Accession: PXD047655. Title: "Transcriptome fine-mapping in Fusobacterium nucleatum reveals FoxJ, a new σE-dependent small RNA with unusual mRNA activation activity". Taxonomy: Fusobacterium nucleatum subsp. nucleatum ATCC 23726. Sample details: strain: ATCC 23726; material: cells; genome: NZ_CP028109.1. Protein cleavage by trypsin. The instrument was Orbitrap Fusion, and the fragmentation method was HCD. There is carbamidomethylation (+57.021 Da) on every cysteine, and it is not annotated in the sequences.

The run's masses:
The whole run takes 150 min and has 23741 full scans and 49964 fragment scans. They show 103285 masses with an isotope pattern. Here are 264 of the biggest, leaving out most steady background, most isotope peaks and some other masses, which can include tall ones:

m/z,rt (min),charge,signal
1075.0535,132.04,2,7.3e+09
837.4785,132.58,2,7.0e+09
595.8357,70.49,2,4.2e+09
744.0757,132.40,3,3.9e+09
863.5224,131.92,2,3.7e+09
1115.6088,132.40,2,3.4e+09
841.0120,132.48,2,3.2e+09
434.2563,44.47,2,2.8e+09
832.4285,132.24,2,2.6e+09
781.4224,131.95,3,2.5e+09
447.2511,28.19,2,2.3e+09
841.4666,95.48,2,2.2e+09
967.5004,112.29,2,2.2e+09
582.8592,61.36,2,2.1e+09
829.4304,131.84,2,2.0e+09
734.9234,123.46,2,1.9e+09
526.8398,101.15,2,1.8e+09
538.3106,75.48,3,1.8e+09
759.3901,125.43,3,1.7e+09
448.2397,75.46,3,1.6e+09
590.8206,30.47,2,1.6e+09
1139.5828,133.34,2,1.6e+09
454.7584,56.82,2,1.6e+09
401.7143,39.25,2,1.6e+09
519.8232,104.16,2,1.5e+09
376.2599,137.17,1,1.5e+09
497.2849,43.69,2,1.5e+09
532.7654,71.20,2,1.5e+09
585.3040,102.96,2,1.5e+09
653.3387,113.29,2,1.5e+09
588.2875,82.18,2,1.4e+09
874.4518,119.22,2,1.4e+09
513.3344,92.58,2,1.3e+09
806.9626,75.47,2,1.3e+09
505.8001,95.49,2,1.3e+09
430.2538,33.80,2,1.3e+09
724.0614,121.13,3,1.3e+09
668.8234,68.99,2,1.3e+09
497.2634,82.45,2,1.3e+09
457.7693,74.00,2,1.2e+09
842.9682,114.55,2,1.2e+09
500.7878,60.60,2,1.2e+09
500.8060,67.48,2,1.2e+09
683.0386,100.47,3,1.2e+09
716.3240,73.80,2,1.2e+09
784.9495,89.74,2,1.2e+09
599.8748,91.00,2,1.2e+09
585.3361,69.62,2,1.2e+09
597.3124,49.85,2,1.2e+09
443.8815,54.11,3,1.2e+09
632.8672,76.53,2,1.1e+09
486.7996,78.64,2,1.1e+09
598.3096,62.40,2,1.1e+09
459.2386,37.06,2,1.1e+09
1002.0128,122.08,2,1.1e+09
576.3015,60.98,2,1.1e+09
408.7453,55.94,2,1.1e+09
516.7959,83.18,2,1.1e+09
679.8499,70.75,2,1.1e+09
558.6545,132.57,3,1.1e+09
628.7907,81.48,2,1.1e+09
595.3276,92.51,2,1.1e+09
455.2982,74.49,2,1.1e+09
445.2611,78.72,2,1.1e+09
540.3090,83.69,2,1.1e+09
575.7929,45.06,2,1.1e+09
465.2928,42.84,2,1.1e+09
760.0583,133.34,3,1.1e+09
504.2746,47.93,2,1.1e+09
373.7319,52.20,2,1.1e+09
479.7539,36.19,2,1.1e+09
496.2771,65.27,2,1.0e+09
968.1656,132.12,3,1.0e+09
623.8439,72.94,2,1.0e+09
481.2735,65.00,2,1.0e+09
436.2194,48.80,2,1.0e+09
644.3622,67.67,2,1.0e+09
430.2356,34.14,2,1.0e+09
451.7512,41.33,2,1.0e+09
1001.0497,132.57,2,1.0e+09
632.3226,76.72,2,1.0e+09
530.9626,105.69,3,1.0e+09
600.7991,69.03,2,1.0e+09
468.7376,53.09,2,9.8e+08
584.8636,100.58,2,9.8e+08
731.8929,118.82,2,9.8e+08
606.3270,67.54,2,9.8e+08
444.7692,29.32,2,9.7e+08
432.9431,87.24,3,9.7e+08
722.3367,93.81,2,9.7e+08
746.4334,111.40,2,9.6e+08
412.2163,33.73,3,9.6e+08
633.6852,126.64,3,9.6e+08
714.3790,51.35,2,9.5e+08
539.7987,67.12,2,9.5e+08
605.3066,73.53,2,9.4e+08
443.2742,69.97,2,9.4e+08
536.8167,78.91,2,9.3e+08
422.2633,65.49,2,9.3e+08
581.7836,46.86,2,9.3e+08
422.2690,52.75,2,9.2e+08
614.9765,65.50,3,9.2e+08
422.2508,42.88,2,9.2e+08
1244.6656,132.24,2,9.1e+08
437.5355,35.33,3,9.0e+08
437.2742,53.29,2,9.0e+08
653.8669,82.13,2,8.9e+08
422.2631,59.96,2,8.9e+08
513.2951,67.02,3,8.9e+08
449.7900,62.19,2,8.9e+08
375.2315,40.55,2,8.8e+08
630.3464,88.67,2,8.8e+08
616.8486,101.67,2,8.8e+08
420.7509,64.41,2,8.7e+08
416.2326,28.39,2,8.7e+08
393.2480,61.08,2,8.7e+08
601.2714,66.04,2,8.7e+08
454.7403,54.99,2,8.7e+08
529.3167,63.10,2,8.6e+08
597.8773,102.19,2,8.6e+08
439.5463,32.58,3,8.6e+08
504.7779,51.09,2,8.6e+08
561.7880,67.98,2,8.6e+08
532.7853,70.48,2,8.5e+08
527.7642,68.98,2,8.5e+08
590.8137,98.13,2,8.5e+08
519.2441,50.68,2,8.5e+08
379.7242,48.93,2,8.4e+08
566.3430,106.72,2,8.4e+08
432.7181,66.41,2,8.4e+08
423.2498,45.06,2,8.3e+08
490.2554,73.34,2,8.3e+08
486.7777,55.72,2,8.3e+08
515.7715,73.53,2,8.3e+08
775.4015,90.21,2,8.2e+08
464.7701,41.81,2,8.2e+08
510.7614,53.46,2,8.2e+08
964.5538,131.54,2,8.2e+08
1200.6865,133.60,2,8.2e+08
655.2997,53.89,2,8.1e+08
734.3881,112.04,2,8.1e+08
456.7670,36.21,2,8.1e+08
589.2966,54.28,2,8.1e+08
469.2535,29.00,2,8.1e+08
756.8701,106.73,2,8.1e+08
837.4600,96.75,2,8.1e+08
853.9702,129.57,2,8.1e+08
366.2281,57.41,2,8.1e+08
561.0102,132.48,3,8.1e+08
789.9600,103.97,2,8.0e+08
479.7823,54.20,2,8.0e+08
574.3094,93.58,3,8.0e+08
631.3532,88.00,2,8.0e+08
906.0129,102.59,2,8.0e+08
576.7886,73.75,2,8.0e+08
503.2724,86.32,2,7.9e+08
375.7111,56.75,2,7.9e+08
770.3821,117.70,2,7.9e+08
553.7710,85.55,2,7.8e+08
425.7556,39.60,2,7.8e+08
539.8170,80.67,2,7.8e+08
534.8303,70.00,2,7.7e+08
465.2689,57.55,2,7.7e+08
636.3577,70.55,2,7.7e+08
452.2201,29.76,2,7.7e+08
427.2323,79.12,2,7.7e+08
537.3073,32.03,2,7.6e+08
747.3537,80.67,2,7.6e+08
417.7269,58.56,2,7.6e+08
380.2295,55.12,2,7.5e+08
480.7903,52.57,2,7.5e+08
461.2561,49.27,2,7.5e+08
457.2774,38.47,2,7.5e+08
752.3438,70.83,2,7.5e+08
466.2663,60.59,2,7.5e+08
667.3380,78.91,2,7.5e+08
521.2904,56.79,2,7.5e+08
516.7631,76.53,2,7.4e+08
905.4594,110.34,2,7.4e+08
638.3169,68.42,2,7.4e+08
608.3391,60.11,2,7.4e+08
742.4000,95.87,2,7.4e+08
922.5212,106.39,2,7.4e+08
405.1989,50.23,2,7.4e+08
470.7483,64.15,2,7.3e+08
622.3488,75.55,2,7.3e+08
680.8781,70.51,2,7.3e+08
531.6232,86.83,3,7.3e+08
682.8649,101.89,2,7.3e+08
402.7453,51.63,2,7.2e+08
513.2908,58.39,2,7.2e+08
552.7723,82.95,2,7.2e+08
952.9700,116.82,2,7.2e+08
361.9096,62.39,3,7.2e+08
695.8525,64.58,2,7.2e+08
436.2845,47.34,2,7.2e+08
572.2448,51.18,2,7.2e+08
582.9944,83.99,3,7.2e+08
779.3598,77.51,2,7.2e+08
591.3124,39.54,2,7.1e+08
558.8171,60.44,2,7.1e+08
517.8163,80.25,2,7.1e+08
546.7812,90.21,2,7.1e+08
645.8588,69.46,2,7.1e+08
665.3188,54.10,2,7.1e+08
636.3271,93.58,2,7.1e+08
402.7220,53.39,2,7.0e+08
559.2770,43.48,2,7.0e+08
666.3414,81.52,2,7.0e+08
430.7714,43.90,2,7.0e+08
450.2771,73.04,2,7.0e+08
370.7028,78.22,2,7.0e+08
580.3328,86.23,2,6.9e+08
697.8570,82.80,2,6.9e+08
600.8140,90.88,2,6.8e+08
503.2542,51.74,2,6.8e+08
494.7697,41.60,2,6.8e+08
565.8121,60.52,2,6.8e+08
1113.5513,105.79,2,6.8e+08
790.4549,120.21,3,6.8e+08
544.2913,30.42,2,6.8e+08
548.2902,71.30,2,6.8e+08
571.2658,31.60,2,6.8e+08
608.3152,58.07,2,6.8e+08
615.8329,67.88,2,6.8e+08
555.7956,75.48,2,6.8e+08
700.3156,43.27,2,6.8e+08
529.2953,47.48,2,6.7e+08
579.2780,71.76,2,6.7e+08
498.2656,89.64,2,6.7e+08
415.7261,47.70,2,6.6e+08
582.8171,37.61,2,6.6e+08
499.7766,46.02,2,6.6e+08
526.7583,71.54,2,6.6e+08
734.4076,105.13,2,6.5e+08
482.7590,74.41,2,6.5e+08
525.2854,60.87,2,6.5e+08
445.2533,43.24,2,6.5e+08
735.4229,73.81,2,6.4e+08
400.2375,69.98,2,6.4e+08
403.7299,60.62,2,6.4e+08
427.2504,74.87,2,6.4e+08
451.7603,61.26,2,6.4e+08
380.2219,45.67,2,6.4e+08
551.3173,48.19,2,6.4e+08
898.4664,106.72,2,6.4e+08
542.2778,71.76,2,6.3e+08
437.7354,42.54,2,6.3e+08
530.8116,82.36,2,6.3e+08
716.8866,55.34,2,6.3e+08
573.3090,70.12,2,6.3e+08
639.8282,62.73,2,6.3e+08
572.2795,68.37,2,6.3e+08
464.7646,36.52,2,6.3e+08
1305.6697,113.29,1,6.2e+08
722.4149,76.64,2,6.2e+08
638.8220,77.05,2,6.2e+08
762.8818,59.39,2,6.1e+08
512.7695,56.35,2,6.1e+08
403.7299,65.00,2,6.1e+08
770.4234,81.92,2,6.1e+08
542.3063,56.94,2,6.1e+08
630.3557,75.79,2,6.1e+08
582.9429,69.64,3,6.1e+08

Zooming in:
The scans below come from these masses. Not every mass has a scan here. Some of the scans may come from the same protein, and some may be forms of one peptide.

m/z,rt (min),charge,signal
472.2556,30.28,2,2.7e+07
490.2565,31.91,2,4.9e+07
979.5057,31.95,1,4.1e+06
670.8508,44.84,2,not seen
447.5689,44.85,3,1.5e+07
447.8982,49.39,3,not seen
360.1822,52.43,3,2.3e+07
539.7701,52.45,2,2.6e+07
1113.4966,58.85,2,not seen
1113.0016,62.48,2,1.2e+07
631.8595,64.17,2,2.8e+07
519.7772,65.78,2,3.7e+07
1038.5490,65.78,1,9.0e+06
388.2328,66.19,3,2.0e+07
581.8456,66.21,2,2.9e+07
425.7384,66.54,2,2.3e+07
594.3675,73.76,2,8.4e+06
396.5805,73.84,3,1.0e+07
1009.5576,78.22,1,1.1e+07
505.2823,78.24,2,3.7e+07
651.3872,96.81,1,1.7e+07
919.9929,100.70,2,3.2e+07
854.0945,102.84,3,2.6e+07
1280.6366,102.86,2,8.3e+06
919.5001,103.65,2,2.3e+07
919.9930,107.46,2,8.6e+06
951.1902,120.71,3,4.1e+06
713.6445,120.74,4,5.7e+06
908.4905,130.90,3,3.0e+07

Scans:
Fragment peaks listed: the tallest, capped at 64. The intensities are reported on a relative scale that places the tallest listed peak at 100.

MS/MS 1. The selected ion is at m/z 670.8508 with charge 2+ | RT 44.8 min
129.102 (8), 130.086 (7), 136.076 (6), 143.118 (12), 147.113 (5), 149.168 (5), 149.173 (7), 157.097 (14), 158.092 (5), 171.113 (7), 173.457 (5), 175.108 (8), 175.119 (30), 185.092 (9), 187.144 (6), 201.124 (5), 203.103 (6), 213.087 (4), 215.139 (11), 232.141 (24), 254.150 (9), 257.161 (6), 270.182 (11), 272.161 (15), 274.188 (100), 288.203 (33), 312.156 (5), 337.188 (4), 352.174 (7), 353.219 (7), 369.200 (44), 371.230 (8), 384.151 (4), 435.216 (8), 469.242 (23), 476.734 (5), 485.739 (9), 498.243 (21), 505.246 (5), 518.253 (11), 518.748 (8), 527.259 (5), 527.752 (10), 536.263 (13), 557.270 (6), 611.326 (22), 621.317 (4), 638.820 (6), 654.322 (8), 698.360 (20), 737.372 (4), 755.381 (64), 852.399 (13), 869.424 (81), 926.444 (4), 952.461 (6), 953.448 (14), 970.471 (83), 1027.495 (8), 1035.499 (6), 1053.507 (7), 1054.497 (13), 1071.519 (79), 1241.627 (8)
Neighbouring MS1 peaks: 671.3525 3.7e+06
Peak annotations:
y1	175.119
y2	232.141
y3	369.200
y4	498.243
y5	611.326
y6	698.360
y7	755.381
y8	869.424
y8++	435.216
y9	970.471
y9++	485.739
y10	1071.519
y10++	536.263
y12	1241.627
y12++	621.317
b2	157.097
b3	270.182
b4	371.230
y1-NH3	158.092
y3-NH3	352.174
y7-H2O	737.372
y8-NH3	852.399
y9-H2O	952.461
y9-NH3	953.448
y9-H2O++	476.734
y10-H2O	1053.507
y10-NH3	1054.497
y10-H2O++	527.259
y10-NH3++	527.752
b4-H2O	353.219
a2	129.102
internal GI-CO	143.118
internal GI	171.113
internal TT-CO	175.108
internal TT-H2O	185.092
internal IT-CO	187.144
internal SL	201.124
internal TT	203.103
internal IT	215.139
internal GIT-H2O	254.150
internal GIT	272.161
Candidate peptides:
1. VGITTNGSLEHGR	0.99
Protein: SpoIID/LytB domain protein (HMPREF0397_1364, D5RDS9)

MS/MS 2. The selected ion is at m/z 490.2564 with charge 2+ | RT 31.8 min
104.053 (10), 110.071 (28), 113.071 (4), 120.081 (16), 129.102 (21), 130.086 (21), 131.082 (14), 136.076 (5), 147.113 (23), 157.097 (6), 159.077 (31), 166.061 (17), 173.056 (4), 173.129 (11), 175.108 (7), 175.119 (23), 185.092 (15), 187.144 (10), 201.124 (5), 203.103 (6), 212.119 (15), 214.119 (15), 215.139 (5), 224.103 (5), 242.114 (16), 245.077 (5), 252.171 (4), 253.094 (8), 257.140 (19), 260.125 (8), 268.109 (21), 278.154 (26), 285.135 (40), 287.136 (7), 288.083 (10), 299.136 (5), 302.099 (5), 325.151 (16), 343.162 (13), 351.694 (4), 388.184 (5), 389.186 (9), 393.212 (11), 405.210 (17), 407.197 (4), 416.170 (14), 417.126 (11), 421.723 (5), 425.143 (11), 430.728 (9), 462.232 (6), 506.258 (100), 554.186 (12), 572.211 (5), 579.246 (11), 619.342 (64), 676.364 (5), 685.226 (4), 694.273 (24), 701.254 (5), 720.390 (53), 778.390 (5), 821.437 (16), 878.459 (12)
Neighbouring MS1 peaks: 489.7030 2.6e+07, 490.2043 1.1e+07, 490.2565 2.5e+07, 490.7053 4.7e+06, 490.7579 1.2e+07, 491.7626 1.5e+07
Peak annotations:
y1	175.119
y3	405.210
y4	506.258
y5	619.342
y6	720.390
y7	821.437
y8	878.459
b2	159.077
b3	260.125
y2-NH3	287.136
y3-NH3	388.184
y6-H2O++	351.694
y8-H2O++	430.728
b3-H2O	242.114
b4-H2O	343.162
a2	131.082
internal TT-CO	175.108
internal TT-H2O	185.092
internal TI-CO	187.144
internal TT	203.103
internal TI	215.139
Candidate peptides:
1. TGTTITTER	0.99
Protein: SpoIID/LytB domain protein (HMPREF0397_1364, D5RDS9)

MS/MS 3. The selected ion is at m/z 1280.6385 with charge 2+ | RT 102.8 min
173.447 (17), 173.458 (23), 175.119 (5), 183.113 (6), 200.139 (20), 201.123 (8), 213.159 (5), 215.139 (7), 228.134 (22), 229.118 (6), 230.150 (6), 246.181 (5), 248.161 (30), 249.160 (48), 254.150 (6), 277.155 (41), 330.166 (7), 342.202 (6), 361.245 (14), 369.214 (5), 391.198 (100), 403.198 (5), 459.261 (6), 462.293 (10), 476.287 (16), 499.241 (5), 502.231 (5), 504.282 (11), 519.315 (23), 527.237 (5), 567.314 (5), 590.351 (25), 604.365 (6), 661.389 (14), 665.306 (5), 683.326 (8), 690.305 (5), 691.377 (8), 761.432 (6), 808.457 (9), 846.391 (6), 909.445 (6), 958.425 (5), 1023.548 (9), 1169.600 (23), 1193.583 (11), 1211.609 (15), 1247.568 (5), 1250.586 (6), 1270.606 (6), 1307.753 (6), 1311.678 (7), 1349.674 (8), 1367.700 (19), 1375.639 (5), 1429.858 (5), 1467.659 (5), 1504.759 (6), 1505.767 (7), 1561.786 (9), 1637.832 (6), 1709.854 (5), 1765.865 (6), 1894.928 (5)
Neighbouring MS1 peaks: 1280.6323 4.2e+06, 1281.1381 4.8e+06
Peak annotations:
y2	248.161
y3	361.245
y4	462.293
y5	519.315
y6	590.351
y7	661.389
y8	808.457
y10	1023.548
y12	1211.609
y14	1367.700
y15	1504.759
y16	1561.786
y18	1765.865
b2	277.155
b3	391.198
b4	504.282
b11	1193.583
b12	1250.586
b13	1349.674
y2-H2O	230.150
a2	249.160
a4	476.287
internal IN-CO	200.139
internal TL	215.139
internal IN	228.134
y15 M+1	1505.767
Candidate peptides:
1. YINIYGAGFGHGVGMSQFAAGTLTK	0.99
Protein: SpoIID/LytB domain protein (HMPREF0397_1364, D5RDS9)

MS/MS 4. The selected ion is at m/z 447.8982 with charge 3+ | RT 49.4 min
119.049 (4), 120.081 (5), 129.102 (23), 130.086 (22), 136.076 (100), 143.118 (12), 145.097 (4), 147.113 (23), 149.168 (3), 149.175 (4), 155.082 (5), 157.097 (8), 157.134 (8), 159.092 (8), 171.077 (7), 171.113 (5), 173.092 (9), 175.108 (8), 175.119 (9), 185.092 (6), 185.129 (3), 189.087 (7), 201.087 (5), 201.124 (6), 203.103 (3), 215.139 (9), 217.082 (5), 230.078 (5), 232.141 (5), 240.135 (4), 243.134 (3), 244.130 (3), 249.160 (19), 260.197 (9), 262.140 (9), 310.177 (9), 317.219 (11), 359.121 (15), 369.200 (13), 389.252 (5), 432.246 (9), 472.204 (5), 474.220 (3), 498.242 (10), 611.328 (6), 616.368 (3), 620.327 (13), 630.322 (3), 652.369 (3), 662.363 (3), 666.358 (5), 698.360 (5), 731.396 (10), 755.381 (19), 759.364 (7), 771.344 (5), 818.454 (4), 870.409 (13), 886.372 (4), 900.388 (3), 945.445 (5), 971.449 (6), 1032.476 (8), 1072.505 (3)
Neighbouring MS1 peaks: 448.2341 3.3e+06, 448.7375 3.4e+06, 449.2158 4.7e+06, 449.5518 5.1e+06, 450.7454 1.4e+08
Compared with scan 1, this peptide measures about 0.99 Da heavier. Recurring here: that scan's b2, y1, y2, y3, y4, y5, y6 and y7. Shifted by that mass: that scan's y8 to 870.409, y9 to 971.449, y10 to 1072.505.
Peak annotations:
y1	175.119
y2	232.141
y3	369.200
y4	498.242
y5	611.328
y6	698.360
y7	755.381
y8	870.409
y9	971.449
y10	1072.505
b2	157.097
a2	129.102
Candidate peptides:
1. VGITTN[Deamidated]GSLEHGR	0.99
Protein: SpoIID/LytB domain protein (HMPREF0397_1364, D5RDS9)

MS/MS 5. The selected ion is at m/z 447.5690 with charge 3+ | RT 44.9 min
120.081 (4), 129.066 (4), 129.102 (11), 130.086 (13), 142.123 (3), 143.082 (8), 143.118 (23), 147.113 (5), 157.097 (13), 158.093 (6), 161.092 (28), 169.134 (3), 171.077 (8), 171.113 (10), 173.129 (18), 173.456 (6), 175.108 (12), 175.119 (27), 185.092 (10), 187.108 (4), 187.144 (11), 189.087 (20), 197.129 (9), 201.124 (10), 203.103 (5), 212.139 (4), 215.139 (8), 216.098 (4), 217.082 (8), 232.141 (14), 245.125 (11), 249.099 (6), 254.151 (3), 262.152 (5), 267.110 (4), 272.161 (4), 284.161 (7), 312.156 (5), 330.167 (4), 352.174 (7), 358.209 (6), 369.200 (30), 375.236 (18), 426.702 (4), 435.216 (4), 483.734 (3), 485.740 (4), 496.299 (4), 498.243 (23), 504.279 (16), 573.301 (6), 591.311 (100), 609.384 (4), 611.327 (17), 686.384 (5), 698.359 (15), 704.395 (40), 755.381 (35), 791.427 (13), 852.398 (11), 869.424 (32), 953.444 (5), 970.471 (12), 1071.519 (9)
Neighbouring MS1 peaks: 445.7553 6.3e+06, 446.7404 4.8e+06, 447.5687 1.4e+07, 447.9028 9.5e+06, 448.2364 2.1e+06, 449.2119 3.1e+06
The same neutral mass as scan 1, in a different charge state and at about the same time. Shared peaks include scan 1's y5, y6, y7, y8, y8++, y9, y9++ and y10.
Peak annotations:
y1	175.119
y2	232.141
y3	369.200
y4	498.243
y5	611.327
y6	698.359
y7	755.381
y8	869.424
y8++	435.216
y9	970.471
y9++	485.740
y10	1071.519
b2	157.097
y1-NH3	158.093
y3-NH3	352.174
y8-NH3	852.398
y8-NH3++	426.702
y9-NH3	953.444
a2	129.102
internal GIT-H2O	254.151
internal GIT	272.161
internal SLE-H2O	312.156
internal SLE	330.167
Candidate peptides:
1. VGITTNGSLEHGR	0.99
Protein: SpoIID/LytB domain protein (HMPREF0397_1364, D5RDS9)
Probable co-eluting peptide: TSISEISR (2+), giving b2 189.087, y2 262.152, y3 375.236, y4 504.279, y5 591.311, y6 704.395, y7 791.427

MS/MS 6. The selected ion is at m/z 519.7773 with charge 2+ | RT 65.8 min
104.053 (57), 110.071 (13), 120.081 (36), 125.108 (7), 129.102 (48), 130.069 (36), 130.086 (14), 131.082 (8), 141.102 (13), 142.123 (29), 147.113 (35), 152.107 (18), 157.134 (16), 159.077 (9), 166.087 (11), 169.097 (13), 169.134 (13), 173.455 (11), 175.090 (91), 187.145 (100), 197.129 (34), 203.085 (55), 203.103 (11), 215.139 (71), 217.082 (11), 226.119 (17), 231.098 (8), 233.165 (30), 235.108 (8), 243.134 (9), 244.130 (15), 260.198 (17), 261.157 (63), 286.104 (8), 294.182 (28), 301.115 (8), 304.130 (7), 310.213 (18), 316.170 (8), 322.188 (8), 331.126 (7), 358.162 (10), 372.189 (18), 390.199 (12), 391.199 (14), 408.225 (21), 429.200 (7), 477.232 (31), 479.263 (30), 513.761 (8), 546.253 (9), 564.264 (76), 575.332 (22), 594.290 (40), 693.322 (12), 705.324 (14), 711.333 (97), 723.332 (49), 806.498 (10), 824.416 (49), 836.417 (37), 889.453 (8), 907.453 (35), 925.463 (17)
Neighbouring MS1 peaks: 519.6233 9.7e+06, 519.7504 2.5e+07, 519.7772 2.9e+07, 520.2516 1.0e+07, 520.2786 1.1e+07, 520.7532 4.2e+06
Peak annotations:
y1	147.113
y2	261.157
y3	390.199
y4	477.232
y5	564.264
y6	711.333
y7	824.416
y8	925.463
b2	215.139
y1-H2O	129.102
y1-NH3	130.086
y2-NH3	244.130
y3-H2O	372.189
y5-H2O	546.253
y6-H2O	693.322
y8-H2O	907.453
b2-H2O	197.129
b3-H2O	310.213
a2	187.145
internal SE	217.082
internal FS	235.108
internal SEN	331.126
immonium F	120.081
Candidate peptides:
1. LTIFSSENK	0.99
Protein: SpoIID/LytB domain protein (HMPREF0397_1364, D5RDS9)
Probable co-eluting peptide: MALEDANFK (2+), giving b2 203.085, y2 294.182, b3 316.170, y3 408.225, y4 479.263, y5 594.290, y6 723.332, y7 836.417

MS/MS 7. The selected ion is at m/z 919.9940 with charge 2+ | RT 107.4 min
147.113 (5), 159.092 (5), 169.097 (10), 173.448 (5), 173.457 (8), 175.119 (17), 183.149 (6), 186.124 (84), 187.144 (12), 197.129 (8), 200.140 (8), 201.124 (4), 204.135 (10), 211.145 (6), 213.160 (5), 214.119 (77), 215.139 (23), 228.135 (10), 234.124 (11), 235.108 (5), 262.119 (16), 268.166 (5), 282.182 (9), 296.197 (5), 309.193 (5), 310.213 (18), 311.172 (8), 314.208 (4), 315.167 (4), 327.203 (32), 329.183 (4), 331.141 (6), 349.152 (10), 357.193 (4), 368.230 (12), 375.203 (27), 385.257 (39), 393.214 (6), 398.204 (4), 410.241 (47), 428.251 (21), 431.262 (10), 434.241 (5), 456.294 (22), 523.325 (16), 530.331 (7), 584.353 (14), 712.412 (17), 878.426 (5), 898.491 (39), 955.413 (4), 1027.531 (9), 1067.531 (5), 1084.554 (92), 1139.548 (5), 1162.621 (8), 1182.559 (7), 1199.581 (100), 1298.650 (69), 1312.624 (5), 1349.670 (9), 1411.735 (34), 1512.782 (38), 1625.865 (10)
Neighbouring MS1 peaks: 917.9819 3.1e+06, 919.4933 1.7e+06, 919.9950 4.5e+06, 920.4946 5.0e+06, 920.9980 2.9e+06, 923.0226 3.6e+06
Peak annotations:
y1	175.119
y3	385.257
y4	456.294
y5	584.353
y6	712.412
y7	898.491
y8	1027.531
y9	1084.554
y10	1199.581
y11	1298.650
y12	1411.735
y13	1512.782
y14	1625.865
b2	214.119
b3	327.203
b4	428.251
y3-NH3	368.230
y9-NH3	1067.531
y10-NH3	1182.559
b3-H2O	309.193
b4-H2O	410.241
b5-H2O	523.325
a2	186.124
internal AP	169.097
internal PI-CO	183.149
internal LT-CO	187.144
internal LT-H2O	197.129
internal PI	211.145
internal VL	213.160
internal LT	215.139
internal API	282.182
internal VLT-H2O	296.197
internal VLT	314.208
immonium W	159.092
Candidate peptides:
1. NVLTLVN[Deamidated]GEWQQAPIR	0.99
Protein: SpoIID/LytB domain protein (HMPREF0397_1364, D5RDS9)

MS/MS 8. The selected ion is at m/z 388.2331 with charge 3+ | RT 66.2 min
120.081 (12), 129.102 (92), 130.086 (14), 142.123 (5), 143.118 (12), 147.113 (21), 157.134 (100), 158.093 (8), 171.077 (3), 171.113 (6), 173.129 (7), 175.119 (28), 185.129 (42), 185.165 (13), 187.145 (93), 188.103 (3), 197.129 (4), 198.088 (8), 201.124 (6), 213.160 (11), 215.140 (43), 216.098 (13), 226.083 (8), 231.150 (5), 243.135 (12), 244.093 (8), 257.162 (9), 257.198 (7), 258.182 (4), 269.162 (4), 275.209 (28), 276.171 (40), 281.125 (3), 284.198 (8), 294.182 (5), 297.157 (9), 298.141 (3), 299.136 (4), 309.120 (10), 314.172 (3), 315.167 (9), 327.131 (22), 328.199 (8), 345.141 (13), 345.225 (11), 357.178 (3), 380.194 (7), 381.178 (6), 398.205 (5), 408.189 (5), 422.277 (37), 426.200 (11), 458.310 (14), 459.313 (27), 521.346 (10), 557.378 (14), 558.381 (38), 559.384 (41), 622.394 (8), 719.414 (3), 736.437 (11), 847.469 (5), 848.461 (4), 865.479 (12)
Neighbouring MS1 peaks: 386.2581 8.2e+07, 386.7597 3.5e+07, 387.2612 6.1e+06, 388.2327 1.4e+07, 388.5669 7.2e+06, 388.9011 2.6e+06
Peak annotations:
y1	147.113
y2	275.209
y3	422.277
y4	521.346
y5	622.394
y6	736.437
y7	865.479
b2	185.129
y1-H2O	129.102
y1-NH3	130.086
y2-H2O	257.198
y2-NH3	258.182
y6-NH3	719.414
y7-H2O	847.469
y7-NH3	848.461
a2	157.134
internal NTV-H2O	297.157
internal ALE	314.172
internal NTV	315.167
internal ENT-H2O	327.131
internal ENT	345.141
internal LEN	357.178
immonium F	120.081
Candidate peptides:
1. IALENTVFKK	0.99
Protein: SpoIID/LytB domain protein (HMPREF0397_1364, D5RDS9)

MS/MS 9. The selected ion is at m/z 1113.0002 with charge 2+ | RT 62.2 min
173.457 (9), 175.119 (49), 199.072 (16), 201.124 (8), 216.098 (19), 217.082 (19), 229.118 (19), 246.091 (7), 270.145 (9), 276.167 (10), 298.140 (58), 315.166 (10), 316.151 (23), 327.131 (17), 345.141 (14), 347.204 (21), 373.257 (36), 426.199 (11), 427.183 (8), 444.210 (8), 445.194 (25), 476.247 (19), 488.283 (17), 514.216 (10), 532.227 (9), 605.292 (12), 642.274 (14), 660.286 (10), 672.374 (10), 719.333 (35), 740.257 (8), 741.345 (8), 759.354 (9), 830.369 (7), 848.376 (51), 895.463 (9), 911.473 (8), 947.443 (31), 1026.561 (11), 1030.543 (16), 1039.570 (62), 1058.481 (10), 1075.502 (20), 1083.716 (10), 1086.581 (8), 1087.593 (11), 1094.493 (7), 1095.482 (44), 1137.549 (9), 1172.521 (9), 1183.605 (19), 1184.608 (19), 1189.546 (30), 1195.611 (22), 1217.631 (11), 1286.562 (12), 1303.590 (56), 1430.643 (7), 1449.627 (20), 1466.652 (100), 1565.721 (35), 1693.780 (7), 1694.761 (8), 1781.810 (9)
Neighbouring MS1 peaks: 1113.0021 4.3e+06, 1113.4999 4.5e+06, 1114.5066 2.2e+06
Peak annotations:
y1	175.119
y2	276.167
y3	347.204
y4	476.247
y5	605.292
y6	719.333
y7	848.376
y8	947.443
y9	1075.502
y10	1189.546
y11	1303.590
y12	1466.652
y13	1565.721
y14	1693.780
b2	217.082
b3	316.151
b4	445.194
b5	532.227
b6	660.286
b7	759.354
y7-H2O	830.369
y9-NH3	1058.481
y10-NH3	1172.521
y11-NH3	1286.562
y12-NH3	1449.627
b2-H2O	199.072
b3-H2O	298.140
b4-H2O	427.183
b5-H2O	514.216
b6-H2O	642.274
b7-H2O	741.345
internal TV	201.124
internal SQ	216.098
internal VE	229.118
internal SQV	315.166
internal ESQ-H2O	327.131
internal ESQ	345.141
internal VESQ	444.210
Candidate peptides:
1. DTVESQVYNNQVENEEATR	0.99
Protein: SpoIID/LytB domain protein (HMPREF0397_1364, D5RDS9)

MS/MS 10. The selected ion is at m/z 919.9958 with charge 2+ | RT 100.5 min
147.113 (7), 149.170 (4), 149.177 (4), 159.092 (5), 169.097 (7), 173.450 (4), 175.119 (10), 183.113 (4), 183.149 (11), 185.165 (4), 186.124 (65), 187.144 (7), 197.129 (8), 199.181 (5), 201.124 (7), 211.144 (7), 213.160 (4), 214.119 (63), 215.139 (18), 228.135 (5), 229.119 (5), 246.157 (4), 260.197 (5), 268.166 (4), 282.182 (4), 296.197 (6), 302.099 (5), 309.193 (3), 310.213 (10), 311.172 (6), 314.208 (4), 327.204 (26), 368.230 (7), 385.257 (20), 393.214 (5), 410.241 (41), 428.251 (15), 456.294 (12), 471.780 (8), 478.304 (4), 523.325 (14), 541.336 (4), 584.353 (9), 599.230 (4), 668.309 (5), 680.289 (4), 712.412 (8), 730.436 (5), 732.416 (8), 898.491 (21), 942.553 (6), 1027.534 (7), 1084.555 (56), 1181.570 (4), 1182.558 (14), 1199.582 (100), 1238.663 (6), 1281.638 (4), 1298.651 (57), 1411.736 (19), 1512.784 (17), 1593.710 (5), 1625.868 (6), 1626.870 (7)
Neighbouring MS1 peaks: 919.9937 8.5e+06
Same precursor as scan 7, but 7 min earlier. Shared peaks include scan 7's y7, y8, y9, y10, y11, y12, y13 and y14.
Peak annotations:
y1	175.119
y3	385.257
y4	456.294
y5	584.353
y6	712.412
y7	898.491
y8	1027.534
y9	1084.555
y10	1199.582
y11	1298.651
y12	1411.736
y13	1512.784
y14	1625.868
b2	214.119
b3	327.204
b4	428.251
b5	541.336
y3-NH3	368.230
y10-H2O	1181.570
y10-NH3	1182.558
b3-H2O	309.193
b4-H2O	410.241
b5-H2O	523.325
a2	186.124
internal AP	169.097
internal PI-CO	183.149
internal VL-CO	185.165
internal LT-CO	187.144
internal LT-H2O	197.129
internal PI	211.144
internal VL	213.160
internal LT	215.139
internal API	282.182
internal VLT-H2O	296.197
internal N[Deamidated]GE	302.099
internal VLT	314.208
immonium W	159.092
y14 M+1	1626.870
Candidate peptides:
1. NVLTLVN[Deamidated]GEWQQAPIR	0.99
Protein: SpoIID/LytB domain protein (HMPREF0397_1364, D5RDS9)

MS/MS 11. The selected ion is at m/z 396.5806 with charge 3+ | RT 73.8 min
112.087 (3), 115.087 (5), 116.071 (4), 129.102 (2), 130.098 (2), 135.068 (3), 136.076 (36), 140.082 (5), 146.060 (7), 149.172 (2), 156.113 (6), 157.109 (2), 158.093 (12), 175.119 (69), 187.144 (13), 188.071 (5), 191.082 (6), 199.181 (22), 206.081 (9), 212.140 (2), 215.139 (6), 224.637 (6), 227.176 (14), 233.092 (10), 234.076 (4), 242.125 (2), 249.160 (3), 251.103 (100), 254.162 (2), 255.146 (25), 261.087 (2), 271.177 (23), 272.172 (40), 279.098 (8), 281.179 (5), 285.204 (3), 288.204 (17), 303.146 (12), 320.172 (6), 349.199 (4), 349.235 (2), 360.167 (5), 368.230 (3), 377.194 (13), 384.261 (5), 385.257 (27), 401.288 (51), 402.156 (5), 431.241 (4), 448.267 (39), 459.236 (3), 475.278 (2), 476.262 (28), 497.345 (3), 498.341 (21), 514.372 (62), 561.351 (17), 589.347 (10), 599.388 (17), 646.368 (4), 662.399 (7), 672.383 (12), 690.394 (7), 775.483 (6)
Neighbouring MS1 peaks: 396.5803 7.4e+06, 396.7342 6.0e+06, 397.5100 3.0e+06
Peak annotations:
y1	175.119
y2	272.172
y3	385.257
y4	498.341
y5	599.388
b2	320.172
b3	377.194
b4	476.262
b5	589.347
b6	690.394
y1-H2O	157.109
y1-NH3	158.093
y2-H2O	254.162
y2-NH3	255.146
y3-NH3	368.230
b2-NH3	303.146
b3-NH3	360.167
b4-NH3	459.236
b6-H2O	672.383
a3	349.199
a4	448.267
a5	561.351
a6	662.399
internal IT-CO	187.144
internal II-CO	199.181
internal IT	215.139
internal II	227.176
immonium R-NH3	112.087
immonium Y	136.076
Candidate peptides:
1. YRGVITIIPR	0.99
Protein: SpoIID/LytB domain protein (HMPREF0397_1364, D5RDS9)

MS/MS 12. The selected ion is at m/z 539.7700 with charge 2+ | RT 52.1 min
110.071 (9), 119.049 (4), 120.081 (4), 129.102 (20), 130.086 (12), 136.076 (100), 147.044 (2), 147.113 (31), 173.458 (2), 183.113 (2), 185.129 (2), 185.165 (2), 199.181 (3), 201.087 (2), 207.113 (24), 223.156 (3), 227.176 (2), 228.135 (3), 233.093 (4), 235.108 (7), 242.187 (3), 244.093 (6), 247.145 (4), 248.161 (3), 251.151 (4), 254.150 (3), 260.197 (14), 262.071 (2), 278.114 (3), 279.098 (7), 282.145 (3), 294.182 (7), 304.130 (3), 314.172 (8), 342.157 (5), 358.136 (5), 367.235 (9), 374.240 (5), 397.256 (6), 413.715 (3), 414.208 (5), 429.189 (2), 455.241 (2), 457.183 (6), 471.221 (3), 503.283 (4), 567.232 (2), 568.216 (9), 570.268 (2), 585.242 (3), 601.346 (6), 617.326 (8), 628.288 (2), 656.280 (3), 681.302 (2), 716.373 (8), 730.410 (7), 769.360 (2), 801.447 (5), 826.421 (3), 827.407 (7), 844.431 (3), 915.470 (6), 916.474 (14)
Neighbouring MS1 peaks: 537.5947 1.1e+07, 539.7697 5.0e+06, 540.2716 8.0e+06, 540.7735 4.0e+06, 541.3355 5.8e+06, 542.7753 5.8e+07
Peak annotations:
y1	147.113
y2	260.197
y3	397.256
y5	601.346
y6	716.373
y7	844.431
y8	915.470
b2	235.108
y1-H2O	129.102
y1-NH3	130.086
y2-H2O	242.187
y7-H2O	826.421
y7-NH3	827.407
y7-H2O++	413.715
y7-NH3++	414.208
a2	207.113
internal HI-CO	223.156
internal QD	244.093
internal HI	251.151
internal GFH	342.157
internal GFHI	455.241
internal DGFH	457.183
immonium H	110.071
immonium F	120.081
immonium Y	136.076
Candidate peptides:
1. YAQDGFHIK	0.99
Protein: SpoIID/LytB domain protein (HMPREF0397_1364, D5RDS9)

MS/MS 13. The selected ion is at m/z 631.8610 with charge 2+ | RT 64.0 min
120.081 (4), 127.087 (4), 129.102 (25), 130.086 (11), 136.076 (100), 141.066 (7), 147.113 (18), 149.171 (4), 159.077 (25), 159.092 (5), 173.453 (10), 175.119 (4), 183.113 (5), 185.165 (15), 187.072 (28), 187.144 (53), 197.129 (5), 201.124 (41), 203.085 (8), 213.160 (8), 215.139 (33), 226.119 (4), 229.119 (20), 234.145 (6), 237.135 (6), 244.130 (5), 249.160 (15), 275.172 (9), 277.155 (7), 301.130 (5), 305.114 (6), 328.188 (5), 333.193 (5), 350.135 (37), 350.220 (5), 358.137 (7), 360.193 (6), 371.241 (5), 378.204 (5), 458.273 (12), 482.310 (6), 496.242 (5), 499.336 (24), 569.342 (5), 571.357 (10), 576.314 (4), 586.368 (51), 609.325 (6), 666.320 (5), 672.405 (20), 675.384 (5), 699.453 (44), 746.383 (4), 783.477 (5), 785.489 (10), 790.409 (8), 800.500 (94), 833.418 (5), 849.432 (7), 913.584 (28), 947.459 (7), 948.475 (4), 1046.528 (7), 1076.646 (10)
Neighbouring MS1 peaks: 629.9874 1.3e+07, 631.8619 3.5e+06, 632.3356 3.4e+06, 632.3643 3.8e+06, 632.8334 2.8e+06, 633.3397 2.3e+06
Peak annotations:
y1	147.113
y4	499.336
y5	586.368
y6	699.453
y7	800.500
y8	913.584
y9	1076.646
b2	187.072
b3	350.135
y1-H2O	129.102
y1-NH3	130.086
y4-NH3	482.310
y5-NH3	569.342
y7-NH3	783.477
a2	159.077
internal LS-H2O	183.113
internal LT-CO	187.144
internal PV	197.129
internal LS	201.124
internal LT	215.139
internal YL-CO	249.160
internal YL	277.155
internal YLT-H2O	360.193
internal YLT	378.204
immonium Y	136.076
Candidate peptides:
1. GEYLTLSPVRK	0.50
2. GEYITLSPVRK	0.50
Protein: SpoIID/LytB domain protein (HMPREF0397_1364, D5RDS9)
Probable co-eluting peptide: DANGIDVDKWK (2+), giving y2 333.193, b4 358.137, y4 576.314, y5 675.384, y6 790.409

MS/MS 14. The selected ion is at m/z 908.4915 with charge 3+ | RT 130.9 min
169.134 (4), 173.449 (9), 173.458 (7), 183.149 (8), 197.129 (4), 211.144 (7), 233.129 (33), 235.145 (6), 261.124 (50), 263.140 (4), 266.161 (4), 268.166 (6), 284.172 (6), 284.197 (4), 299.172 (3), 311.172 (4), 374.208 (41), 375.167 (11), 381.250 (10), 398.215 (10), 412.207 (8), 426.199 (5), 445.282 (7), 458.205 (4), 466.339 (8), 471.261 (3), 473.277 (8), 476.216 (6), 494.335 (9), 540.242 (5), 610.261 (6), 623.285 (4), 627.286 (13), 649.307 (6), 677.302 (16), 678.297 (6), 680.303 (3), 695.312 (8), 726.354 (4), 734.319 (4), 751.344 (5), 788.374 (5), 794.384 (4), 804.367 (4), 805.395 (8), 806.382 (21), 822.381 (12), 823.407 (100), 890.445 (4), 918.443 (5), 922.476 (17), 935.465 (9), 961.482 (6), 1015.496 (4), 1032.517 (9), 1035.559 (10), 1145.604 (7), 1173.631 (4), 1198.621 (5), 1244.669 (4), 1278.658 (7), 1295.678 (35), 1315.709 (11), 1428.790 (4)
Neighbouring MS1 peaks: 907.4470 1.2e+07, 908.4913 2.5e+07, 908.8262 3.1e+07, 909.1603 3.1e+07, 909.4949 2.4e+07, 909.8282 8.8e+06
Peak annotations:
y2	284.172
y3	398.215
y5	627.286
y6	726.354
y7	823.407
y7++	412.207
y8	922.476
y9	1035.559
y10	1198.621
y11	1295.678
b3	284.197
b4	381.250
b5	494.335
b11	1173.631
b12	1244.669
b13	1315.709
b14	1428.790
y2-H2O	266.161
y5-NH3	610.261
y7-H2O	805.395
y7-NH3	806.382
y11-NH3	1278.658
a5	466.339
internal VP-CO	169.134
internal LP-CO	183.149
internal VP	197.129
internal LP	211.144
internal PY-CO	233.129
internal PY	261.124
internal GLP	268.166
internal PVN	311.172
internal LPY	374.208
internal PYN	375.167
internal PVND	426.199
internal PLPY	471.261
internal PYLV	473.277
internal PYNT	476.216
internal PVNDN	540.242
internal PYNTF	623.285
internal PVNDNH	677.302
internal PYNTFG	680.303
Candidate peptides:
1. LGLPLPYNTFGAAIPYLVPVNDNHK	0.99
Protein: SpoIID/LytB domain protein (HMPREF0397_1364, D5RDS9)

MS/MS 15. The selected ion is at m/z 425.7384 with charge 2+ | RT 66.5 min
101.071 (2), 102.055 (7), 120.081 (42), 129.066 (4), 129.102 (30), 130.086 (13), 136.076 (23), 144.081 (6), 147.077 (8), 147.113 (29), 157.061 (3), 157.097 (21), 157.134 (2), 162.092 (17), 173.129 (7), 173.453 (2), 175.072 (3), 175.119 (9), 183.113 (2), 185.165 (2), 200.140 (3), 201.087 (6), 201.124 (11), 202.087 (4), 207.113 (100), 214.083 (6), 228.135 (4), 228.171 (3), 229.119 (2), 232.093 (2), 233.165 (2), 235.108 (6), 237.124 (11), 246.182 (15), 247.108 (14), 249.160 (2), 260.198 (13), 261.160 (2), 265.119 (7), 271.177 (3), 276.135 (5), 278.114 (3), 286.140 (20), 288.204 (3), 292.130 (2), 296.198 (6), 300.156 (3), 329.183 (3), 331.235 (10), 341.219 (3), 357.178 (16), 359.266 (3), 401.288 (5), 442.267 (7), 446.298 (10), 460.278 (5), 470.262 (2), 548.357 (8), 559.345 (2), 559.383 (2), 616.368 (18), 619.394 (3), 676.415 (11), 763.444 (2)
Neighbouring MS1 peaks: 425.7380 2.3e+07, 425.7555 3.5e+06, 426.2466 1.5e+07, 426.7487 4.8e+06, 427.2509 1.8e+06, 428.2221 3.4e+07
Peak annotations:
y1	147.113
y2	260.198
y3	331.235
y4	460.278
y5	559.345
y6	616.368
b2	235.108
b3	292.130
y1-H2O	129.102
y1-NH3	130.086
y4-H2O	442.267
a2	207.113
internal GV	157.097
internal EA	201.087
internal VE-CO	201.124
internal VE	229.119
internal GVE	286.140
internal VEA	300.156
internal GVEA	357.178
immonium E	102.055
immonium F	120.081
Candidate peptides:
1. SFGVEALK	0.99
Protein: SpoIID/LytB domain protein (HMPREF0397_1364, D5RDS9)
Probable co-eluting peptide: SSGAFLIR (2+), giving b2 175.072, y1 175.119, b3 232.093, y2 288.204, y3 401.288, y4 548.357, y5 619.394, y6 676.415, y7 763.444

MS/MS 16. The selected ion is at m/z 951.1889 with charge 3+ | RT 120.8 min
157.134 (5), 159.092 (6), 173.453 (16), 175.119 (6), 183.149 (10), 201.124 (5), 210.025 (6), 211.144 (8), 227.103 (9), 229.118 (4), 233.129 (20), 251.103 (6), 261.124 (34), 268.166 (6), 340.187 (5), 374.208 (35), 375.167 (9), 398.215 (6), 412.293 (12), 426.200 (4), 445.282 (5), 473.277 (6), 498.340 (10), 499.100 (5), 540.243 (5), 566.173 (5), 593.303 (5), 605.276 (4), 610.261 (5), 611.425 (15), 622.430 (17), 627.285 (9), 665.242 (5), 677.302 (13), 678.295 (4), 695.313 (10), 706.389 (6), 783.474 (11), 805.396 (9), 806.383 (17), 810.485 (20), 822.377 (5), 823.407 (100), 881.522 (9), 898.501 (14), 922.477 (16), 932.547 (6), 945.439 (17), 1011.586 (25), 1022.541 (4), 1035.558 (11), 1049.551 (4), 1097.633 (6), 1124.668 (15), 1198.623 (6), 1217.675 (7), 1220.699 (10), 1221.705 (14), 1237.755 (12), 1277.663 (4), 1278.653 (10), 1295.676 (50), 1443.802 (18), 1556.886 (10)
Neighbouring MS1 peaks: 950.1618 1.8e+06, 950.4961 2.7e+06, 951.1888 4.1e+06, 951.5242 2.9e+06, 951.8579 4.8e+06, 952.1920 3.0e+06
Compared with scan 14, the neutral mass is about 128.09 Da heavier. The peaks in common include that scan's y3, y5, y7, y8, y9, y10 and y11. Shifted by that mass: that scan's b3 to 412.293 (b4 here), b5 to 622.430 (b6 here), b13 to 1443.802 (b14 here), b14 to 1556.886 (b15 here).
Peak annotations:
y3	398.215
y5	627.285
y7	823.407
y8	922.477
y9	1035.558
y10	1198.623
y11	1295.676
b4	412.293
b6	622.430
b10	1097.633
b14	1443.802
b15	1556.886
y5-NH3	610.261
y7-H2O	805.396
y7-NH3	806.383
y11-H2O	1277.663
y11-NH3	1278.653
internal GLP	268.166
internal LPY	374.208
internal PYN	375.167
internal PVND	426.200
internal PYLV	473.277
internal PVNDN	540.243
internal PVNDNH	677.302
Candidate peptides:
1. KLGLPLPYNTFGAAIPYLVPVNDNHK	0.90
Protein: SpoIID/LytB domain protein (HMPREF0397_1364, D5RDS9)
Probable co-eluting peptide: IDNLHISIDMNVFDPEIAPGVSVPVR (3+), giving y1 175.119, b2 229.118, b5 593.303, b6 706.389, y8 810.485, y9 881.522, y12 1220.699

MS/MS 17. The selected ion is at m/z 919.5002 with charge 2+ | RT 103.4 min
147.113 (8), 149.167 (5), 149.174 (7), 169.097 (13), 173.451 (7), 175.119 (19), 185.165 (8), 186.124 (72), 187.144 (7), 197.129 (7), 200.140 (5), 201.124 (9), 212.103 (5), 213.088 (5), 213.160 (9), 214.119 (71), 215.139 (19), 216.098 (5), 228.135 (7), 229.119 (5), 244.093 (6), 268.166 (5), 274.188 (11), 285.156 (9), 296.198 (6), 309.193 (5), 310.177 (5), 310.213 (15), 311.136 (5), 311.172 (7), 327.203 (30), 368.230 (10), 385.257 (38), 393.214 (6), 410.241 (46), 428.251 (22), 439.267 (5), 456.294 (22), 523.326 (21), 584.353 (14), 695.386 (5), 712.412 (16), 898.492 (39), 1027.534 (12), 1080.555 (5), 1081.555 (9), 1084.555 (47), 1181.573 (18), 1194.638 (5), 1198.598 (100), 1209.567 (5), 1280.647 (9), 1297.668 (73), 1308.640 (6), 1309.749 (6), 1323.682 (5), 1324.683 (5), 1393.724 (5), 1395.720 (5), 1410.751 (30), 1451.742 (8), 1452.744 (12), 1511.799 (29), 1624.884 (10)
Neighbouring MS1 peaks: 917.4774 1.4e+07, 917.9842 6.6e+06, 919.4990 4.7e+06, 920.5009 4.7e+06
Against scan 7, the neutral mass is about 0.99 Da lighter. Shared peaks include that scan's y1, y3, y4, y5, y6, y7, y8 and y9. Moved by the same mass: that scan's y10 to 1198.598, y11 to 1297.668, y12 to 1410.751, y13 to 1511.799, y14 to 1624.884.
Peak annotations:
y1	175.119
y3	385.257
y4	456.294
y5	584.353
y6	712.412
y7	898.492
y8	1027.534
y9	1084.555
y10	1198.598
y11	1297.668
y12	1410.751
y13	1511.799
y14	1624.884
b2	214.119
b3	327.203
b4	428.251
y3-NH3	368.230
y4-NH3	439.267
y6-NH3	695.386
y10-NH3	1181.573
y11-NH3	1280.647
y12-NH3	1393.724
b3-H2O	309.193
b3-NH3	310.177
b4-H2O	410.241
b5-H2O	523.326
a2	186.124
internal AP	169.097
internal VL-CO	185.165
internal LT-CO	187.144
internal LT-H2O	197.129
internal VL	213.160
internal LT	215.139
Candidate peptides:
1. NVLTLVNGEWQQAPIR	0.99
Protein: SpoIID/LytB domain protein (HMPREF0397_1364, D5RDS9)

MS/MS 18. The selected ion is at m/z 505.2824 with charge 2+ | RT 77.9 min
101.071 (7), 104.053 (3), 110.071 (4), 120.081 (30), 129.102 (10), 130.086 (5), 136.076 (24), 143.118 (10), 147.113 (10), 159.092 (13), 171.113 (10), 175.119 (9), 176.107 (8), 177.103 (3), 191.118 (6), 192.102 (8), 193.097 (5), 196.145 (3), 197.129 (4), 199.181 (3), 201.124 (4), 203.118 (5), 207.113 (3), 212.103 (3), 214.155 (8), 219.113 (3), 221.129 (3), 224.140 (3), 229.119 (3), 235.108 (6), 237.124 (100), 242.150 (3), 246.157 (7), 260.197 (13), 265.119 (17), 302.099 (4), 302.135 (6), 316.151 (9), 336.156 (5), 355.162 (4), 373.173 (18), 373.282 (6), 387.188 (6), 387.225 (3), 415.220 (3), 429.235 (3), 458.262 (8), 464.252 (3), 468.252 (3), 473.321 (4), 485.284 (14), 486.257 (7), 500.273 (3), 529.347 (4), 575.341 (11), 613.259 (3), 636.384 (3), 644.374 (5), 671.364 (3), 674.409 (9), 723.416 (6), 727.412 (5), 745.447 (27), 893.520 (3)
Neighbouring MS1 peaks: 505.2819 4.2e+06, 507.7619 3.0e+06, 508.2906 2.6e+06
Peak annotations:
y1	147.113
y2	260.197
y3	373.282
y5	575.341
y6	674.409
y7	745.447
b2	265.119
b3	336.156
y1-H2O	129.102
y1-NH3	130.086
a2	237.124
internal AV-CO	143.118
internal AV	171.113
internal DI-CO	201.124
internal YA-CO	207.113
internal DI	229.119
internal YA	235.108
internal VSD	302.135
internal SDI	316.151
internal AVSD	373.173
internal VSDI	415.220
internal SDIL	429.235
immonium Y	136.076
Candidate peptides:
1. TYAVSDILK	0.99
Protein: SpoIID/LytB domain protein (HMPREF0397_1364, D5RDS9)

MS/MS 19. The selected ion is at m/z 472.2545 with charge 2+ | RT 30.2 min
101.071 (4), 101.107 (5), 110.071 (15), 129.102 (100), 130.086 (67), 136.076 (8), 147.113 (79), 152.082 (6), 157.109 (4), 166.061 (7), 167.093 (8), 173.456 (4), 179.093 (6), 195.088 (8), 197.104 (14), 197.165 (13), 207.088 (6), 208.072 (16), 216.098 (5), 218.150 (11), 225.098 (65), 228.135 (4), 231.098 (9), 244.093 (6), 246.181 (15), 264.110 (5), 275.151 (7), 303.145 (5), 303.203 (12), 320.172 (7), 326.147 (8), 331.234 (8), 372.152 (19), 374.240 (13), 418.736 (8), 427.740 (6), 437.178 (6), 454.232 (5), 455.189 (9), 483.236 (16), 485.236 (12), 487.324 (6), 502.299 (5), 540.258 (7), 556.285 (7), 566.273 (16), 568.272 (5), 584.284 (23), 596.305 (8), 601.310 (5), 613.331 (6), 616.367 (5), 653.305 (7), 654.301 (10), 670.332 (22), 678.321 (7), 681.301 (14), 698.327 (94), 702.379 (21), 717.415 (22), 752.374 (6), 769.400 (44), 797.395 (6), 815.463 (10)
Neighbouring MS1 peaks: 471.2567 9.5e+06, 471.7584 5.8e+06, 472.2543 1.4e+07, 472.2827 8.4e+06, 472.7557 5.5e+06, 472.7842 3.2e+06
Peak annotations:
y1	147.113
y2	246.181
b2	320.172
b3	483.236
b4	584.284
b5	698.327
b6	797.395
y1-H2O	129.102
y1-NH3	130.086
b2-NH3	303.145
b4-H2O	566.273
b5-NH3	681.301
a4	556.285
a5	670.332
a6	769.400
immonium K	101.107
immonium Y	136.076
Candidate peptides:
1. RYYTNVK	0.99
Protein: SpoIID/LytB domain protein (HMPREF0397_1364, D5RDS9)
Probable co-eluting peptide: SHTEIAGVK (2+), giving b2 225.098, y3 303.203, b3 326.147, y4 374.240, b4 455.189, y5 487.324, b5 568.272, y6 616.367, y7 717.415

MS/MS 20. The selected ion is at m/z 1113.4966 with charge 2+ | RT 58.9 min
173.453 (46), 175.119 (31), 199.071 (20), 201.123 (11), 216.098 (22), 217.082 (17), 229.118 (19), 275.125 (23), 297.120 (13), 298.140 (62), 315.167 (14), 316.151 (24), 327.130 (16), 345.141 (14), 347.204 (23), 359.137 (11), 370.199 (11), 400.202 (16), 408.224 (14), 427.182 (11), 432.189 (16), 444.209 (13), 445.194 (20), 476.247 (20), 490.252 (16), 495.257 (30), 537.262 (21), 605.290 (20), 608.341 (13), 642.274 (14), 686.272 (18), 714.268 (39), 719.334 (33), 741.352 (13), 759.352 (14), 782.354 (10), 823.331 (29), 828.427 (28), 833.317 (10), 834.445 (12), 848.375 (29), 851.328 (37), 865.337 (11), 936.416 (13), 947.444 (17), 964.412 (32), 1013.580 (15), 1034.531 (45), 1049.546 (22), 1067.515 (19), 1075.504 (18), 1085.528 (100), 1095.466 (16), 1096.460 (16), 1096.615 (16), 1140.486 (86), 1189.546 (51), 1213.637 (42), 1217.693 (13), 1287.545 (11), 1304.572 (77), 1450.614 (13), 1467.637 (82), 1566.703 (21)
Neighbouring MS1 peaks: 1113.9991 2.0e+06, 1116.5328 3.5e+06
Relative to scan 9, the neutral mass is about 0.99 Da heavier. Recurring here: that scan's y3, y4, y5, y6, y7, y8, y9 and y10. Shifted by that mass: scan 9's y11 to 1304.572, y12 to 1467.637, y13 to 1566.703.
Peak annotations:
y1	175.119
y3	347.204
y4	476.247
y5	605.290
y6	719.334
y7	848.375
y8	947.444
y9	1075.504
y10	1189.546
y11	1304.572
y12	1467.637
y13	1566.703
b2	217.082
b3	316.151
b4	445.194
b7	759.352
y11-NH3	1287.545
y12-NH3	1450.614
b2-H2O	199.071
b3-H2O	298.140
b4-H2O	427.182
b6-H2O	642.274
internal SQV	315.167
internal ESQ-H2O	327.130
internal ESQ	345.141
internal VESQ	444.209
Candidate peptides:
1. DTVESQVYN[Deamidated]NQVENEEATR	0.95
Protein: SpoIID/LytB domain protein (HMPREF0397_1364, D5RDS9)

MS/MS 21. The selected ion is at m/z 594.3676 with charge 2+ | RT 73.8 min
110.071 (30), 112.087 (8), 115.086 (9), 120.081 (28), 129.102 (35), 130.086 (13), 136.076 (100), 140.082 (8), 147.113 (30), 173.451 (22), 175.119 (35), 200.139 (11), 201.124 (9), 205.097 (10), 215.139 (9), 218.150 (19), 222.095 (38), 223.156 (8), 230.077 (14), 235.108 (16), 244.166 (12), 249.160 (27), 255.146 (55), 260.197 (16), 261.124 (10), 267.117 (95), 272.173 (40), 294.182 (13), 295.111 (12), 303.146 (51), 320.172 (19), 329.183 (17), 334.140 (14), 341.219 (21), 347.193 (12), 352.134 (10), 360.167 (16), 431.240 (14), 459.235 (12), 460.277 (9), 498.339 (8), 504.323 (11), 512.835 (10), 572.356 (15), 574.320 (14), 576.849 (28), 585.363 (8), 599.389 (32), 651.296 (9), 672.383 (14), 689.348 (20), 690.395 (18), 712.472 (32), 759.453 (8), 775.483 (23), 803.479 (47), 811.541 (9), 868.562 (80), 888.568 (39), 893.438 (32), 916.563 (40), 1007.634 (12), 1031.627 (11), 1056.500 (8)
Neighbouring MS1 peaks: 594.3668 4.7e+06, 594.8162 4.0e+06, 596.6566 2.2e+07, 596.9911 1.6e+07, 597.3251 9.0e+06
The same neutral mass as scan 11, in a different charge state and at about the same time. Shared peaks include scan 11's b2, b6, y1, y2, y4 and y5.
Peak annotations:
y1	175.119
y2	272.173
y4	498.339
y5	599.389
y6	712.472
y7	811.541
y8	868.562
y9++	512.835
b2	320.172
b6	690.395
b7	803.479
b8	916.563
y2-NH3	255.146
y9-NH3	1007.634
y9-NH3++	504.323
b2-NH3	303.146
b3-NH3	360.167
b4-NH3	459.235
b6-H2O	672.383
a7	775.483
a8	888.568
parent-H2O++	585.363
internal IT	215.139
immonium R-NH3	112.087
immonium Y	136.076
Candidate peptides:
1. YRGVITIIPR	0.99
Protein: SpoIID/LytB domain protein (HMPREF0397_1364, D5RDS9)

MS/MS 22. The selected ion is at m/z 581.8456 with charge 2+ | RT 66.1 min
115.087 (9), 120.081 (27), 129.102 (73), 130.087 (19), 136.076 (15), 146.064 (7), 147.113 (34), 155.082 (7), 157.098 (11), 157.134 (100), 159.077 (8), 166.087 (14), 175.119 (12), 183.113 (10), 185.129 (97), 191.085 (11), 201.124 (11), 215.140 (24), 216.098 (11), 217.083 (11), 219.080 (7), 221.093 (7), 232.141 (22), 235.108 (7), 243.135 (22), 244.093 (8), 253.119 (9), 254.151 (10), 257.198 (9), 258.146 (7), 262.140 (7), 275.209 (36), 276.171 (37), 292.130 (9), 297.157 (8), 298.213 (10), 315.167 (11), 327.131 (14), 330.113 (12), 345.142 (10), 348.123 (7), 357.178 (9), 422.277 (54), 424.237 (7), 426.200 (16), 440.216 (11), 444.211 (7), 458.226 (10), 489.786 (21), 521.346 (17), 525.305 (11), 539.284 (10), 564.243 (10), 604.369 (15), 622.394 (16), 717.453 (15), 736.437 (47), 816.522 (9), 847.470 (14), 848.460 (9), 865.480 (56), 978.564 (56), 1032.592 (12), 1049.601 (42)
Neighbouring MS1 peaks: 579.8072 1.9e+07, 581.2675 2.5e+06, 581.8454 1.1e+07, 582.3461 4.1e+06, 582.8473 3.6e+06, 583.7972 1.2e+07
Same neutral mass as scan 8, at another charge and at about the same time. Shared peaks include that scan's b2, y1, y2, y3, y4, y5, y6 and y7.
Peak annotations:
y1	147.113
y2	275.209
y3	422.277
y4	521.346
y5	622.394
y6	736.437
y7	865.480
y8	978.564
y8++	489.786
y9	1049.601
y9++	525.305
b2	185.129
b3	298.213
y1-H2O	129.102
y1-NH3	130.087
y2-H2O	257.198
y7-H2O	847.470
y7-NH3	848.460
y7-H2O++	424.237
a2	157.134
internal TV-H2O	183.113
internal TV	201.124
internal LE-CO	215.140
internal NT	216.098
internal LE	243.135
internal EN	244.093
internal FK	276.171
internal NTV-H2O	297.157
internal NTV	315.167
internal ENT-H2O	327.131
internal ENT	345.142
internal LEN	357.178
internal ENTV	444.211
internal LENT	458.226
immonium F	120.081
Candidate peptides:
1. IALENTVFKK	0.99
Protein: SpoIID/LytB domain protein (HMPREF0397_1364, D5RDS9)

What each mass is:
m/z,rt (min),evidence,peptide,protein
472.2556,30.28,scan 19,RYYTNVK,SpoIID/LytB domain protein (D5RDS9)
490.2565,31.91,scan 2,TGTTITTER,SpoIID/LytB domain protein (D5RDS9)
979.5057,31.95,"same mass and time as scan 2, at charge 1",TGTTITTER,SpoIID/LytB domain protein (D5RDS9)
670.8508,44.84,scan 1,VGITTNGSLEHGR,SpoIID/LytB domain protein (D5RDS9)
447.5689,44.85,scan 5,VGITTNGSLEHGR,SpoIID/LytB domain protein (D5RDS9)
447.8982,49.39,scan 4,VGITTN[Deamidated]GSLEHGR,SpoIID/LytB domain protein (D5RDS9)
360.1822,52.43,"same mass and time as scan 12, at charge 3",YAQDGFHIK,SpoIID/LytB domain protein (D5RDS9)
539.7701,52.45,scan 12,YAQDGFHIK,SpoIID/LytB domain protein (D5RDS9)
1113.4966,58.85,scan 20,DTVESQVYN[Deamidated]NQVENEEATR,SpoIID/LytB domain protein (D5RDS9)
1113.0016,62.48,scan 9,DTVESQVYNNQVENEEATR,SpoIID/LytB domain protein (D5RDS9)
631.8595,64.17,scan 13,GEYLTLSPVRK (I or L uncertain),SpoIID/LytB domain protein (D5RDS9)
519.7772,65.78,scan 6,LTIFSSENK,SpoIID/LytB domain protein (D5RDS9)
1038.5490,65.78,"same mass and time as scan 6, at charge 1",LTIFSSENK,SpoIID/LytB domain protein (D5RDS9)
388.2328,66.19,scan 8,IALENTVFKK,SpoIID/LytB domain protein (D5RDS9)
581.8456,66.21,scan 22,IALENTVFKK,SpoIID/LytB domain protein (D5RDS9)
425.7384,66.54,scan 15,SFGVEALK,SpoIID/LytB domain protein (D5RDS9)
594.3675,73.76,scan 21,YRGVITIIPR,SpoIID/LytB domain protein (D5RDS9)
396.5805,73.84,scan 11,YRGVITIIPR,SpoIID/LytB domain protein (D5RDS9)
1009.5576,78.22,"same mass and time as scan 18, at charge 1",TYAVSDILK,SpoIID/LytB domain protein (D5RDS9)
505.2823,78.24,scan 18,TYAVSDILK,SpoIID/LytB domain protein (D5RDS9)
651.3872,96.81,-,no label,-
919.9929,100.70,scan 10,NVLTLVN[Deamidated]GEWQQAPIR,SpoIID/LytB domain protein (D5RDS9)
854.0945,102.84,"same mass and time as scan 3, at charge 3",YINIYGAGFGHGVGMSQFAAGTLTK,SpoIID/LytB domain protein (D5RDS9)
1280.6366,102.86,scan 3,YINIYGAGFGHGVGMSQFAAGTLTK,SpoIID/LytB domain protein (D5RDS9)
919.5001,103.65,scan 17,NVLTLVNGEWQQAPIR,SpoIID/LytB domain protein (D5RDS9)
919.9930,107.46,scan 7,NVLTLVN[Deamidated]GEWQQAPIR,SpoIID/LytB domain protein (D5RDS9)
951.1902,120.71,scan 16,KLGLPLPYNTFGAAIPYLVPVNDNHK,SpoIID/LytB domain protein (D5RDS9)
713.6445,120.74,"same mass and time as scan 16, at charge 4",KLGLPLPYNTFGAAIPYLVPVNDNHK,SpoIID/LytB domain protein (D5RDS9)
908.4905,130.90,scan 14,LGLPLPYNTFGAAIPYLVPVNDNHK,SpoIID/LytB domain protein (D5RDS9)

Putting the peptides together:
- Scans 1, 2, 3, 4, 5, 6, 7, 8, 9, 10, 11, 12, 13, 14, 15, 16, 17, 18, 19, 20, 21 and 22: 15 peptides of SpoIID/LytB domain protein (HMPREF0397_1364, D5RDS9). These scans cover residues 37-45, 51-85, 147-162, 246-270, 281-287, 303-324, 373-383, 391-400, 427-434, 442-450 and 453-480 of its 516 residues.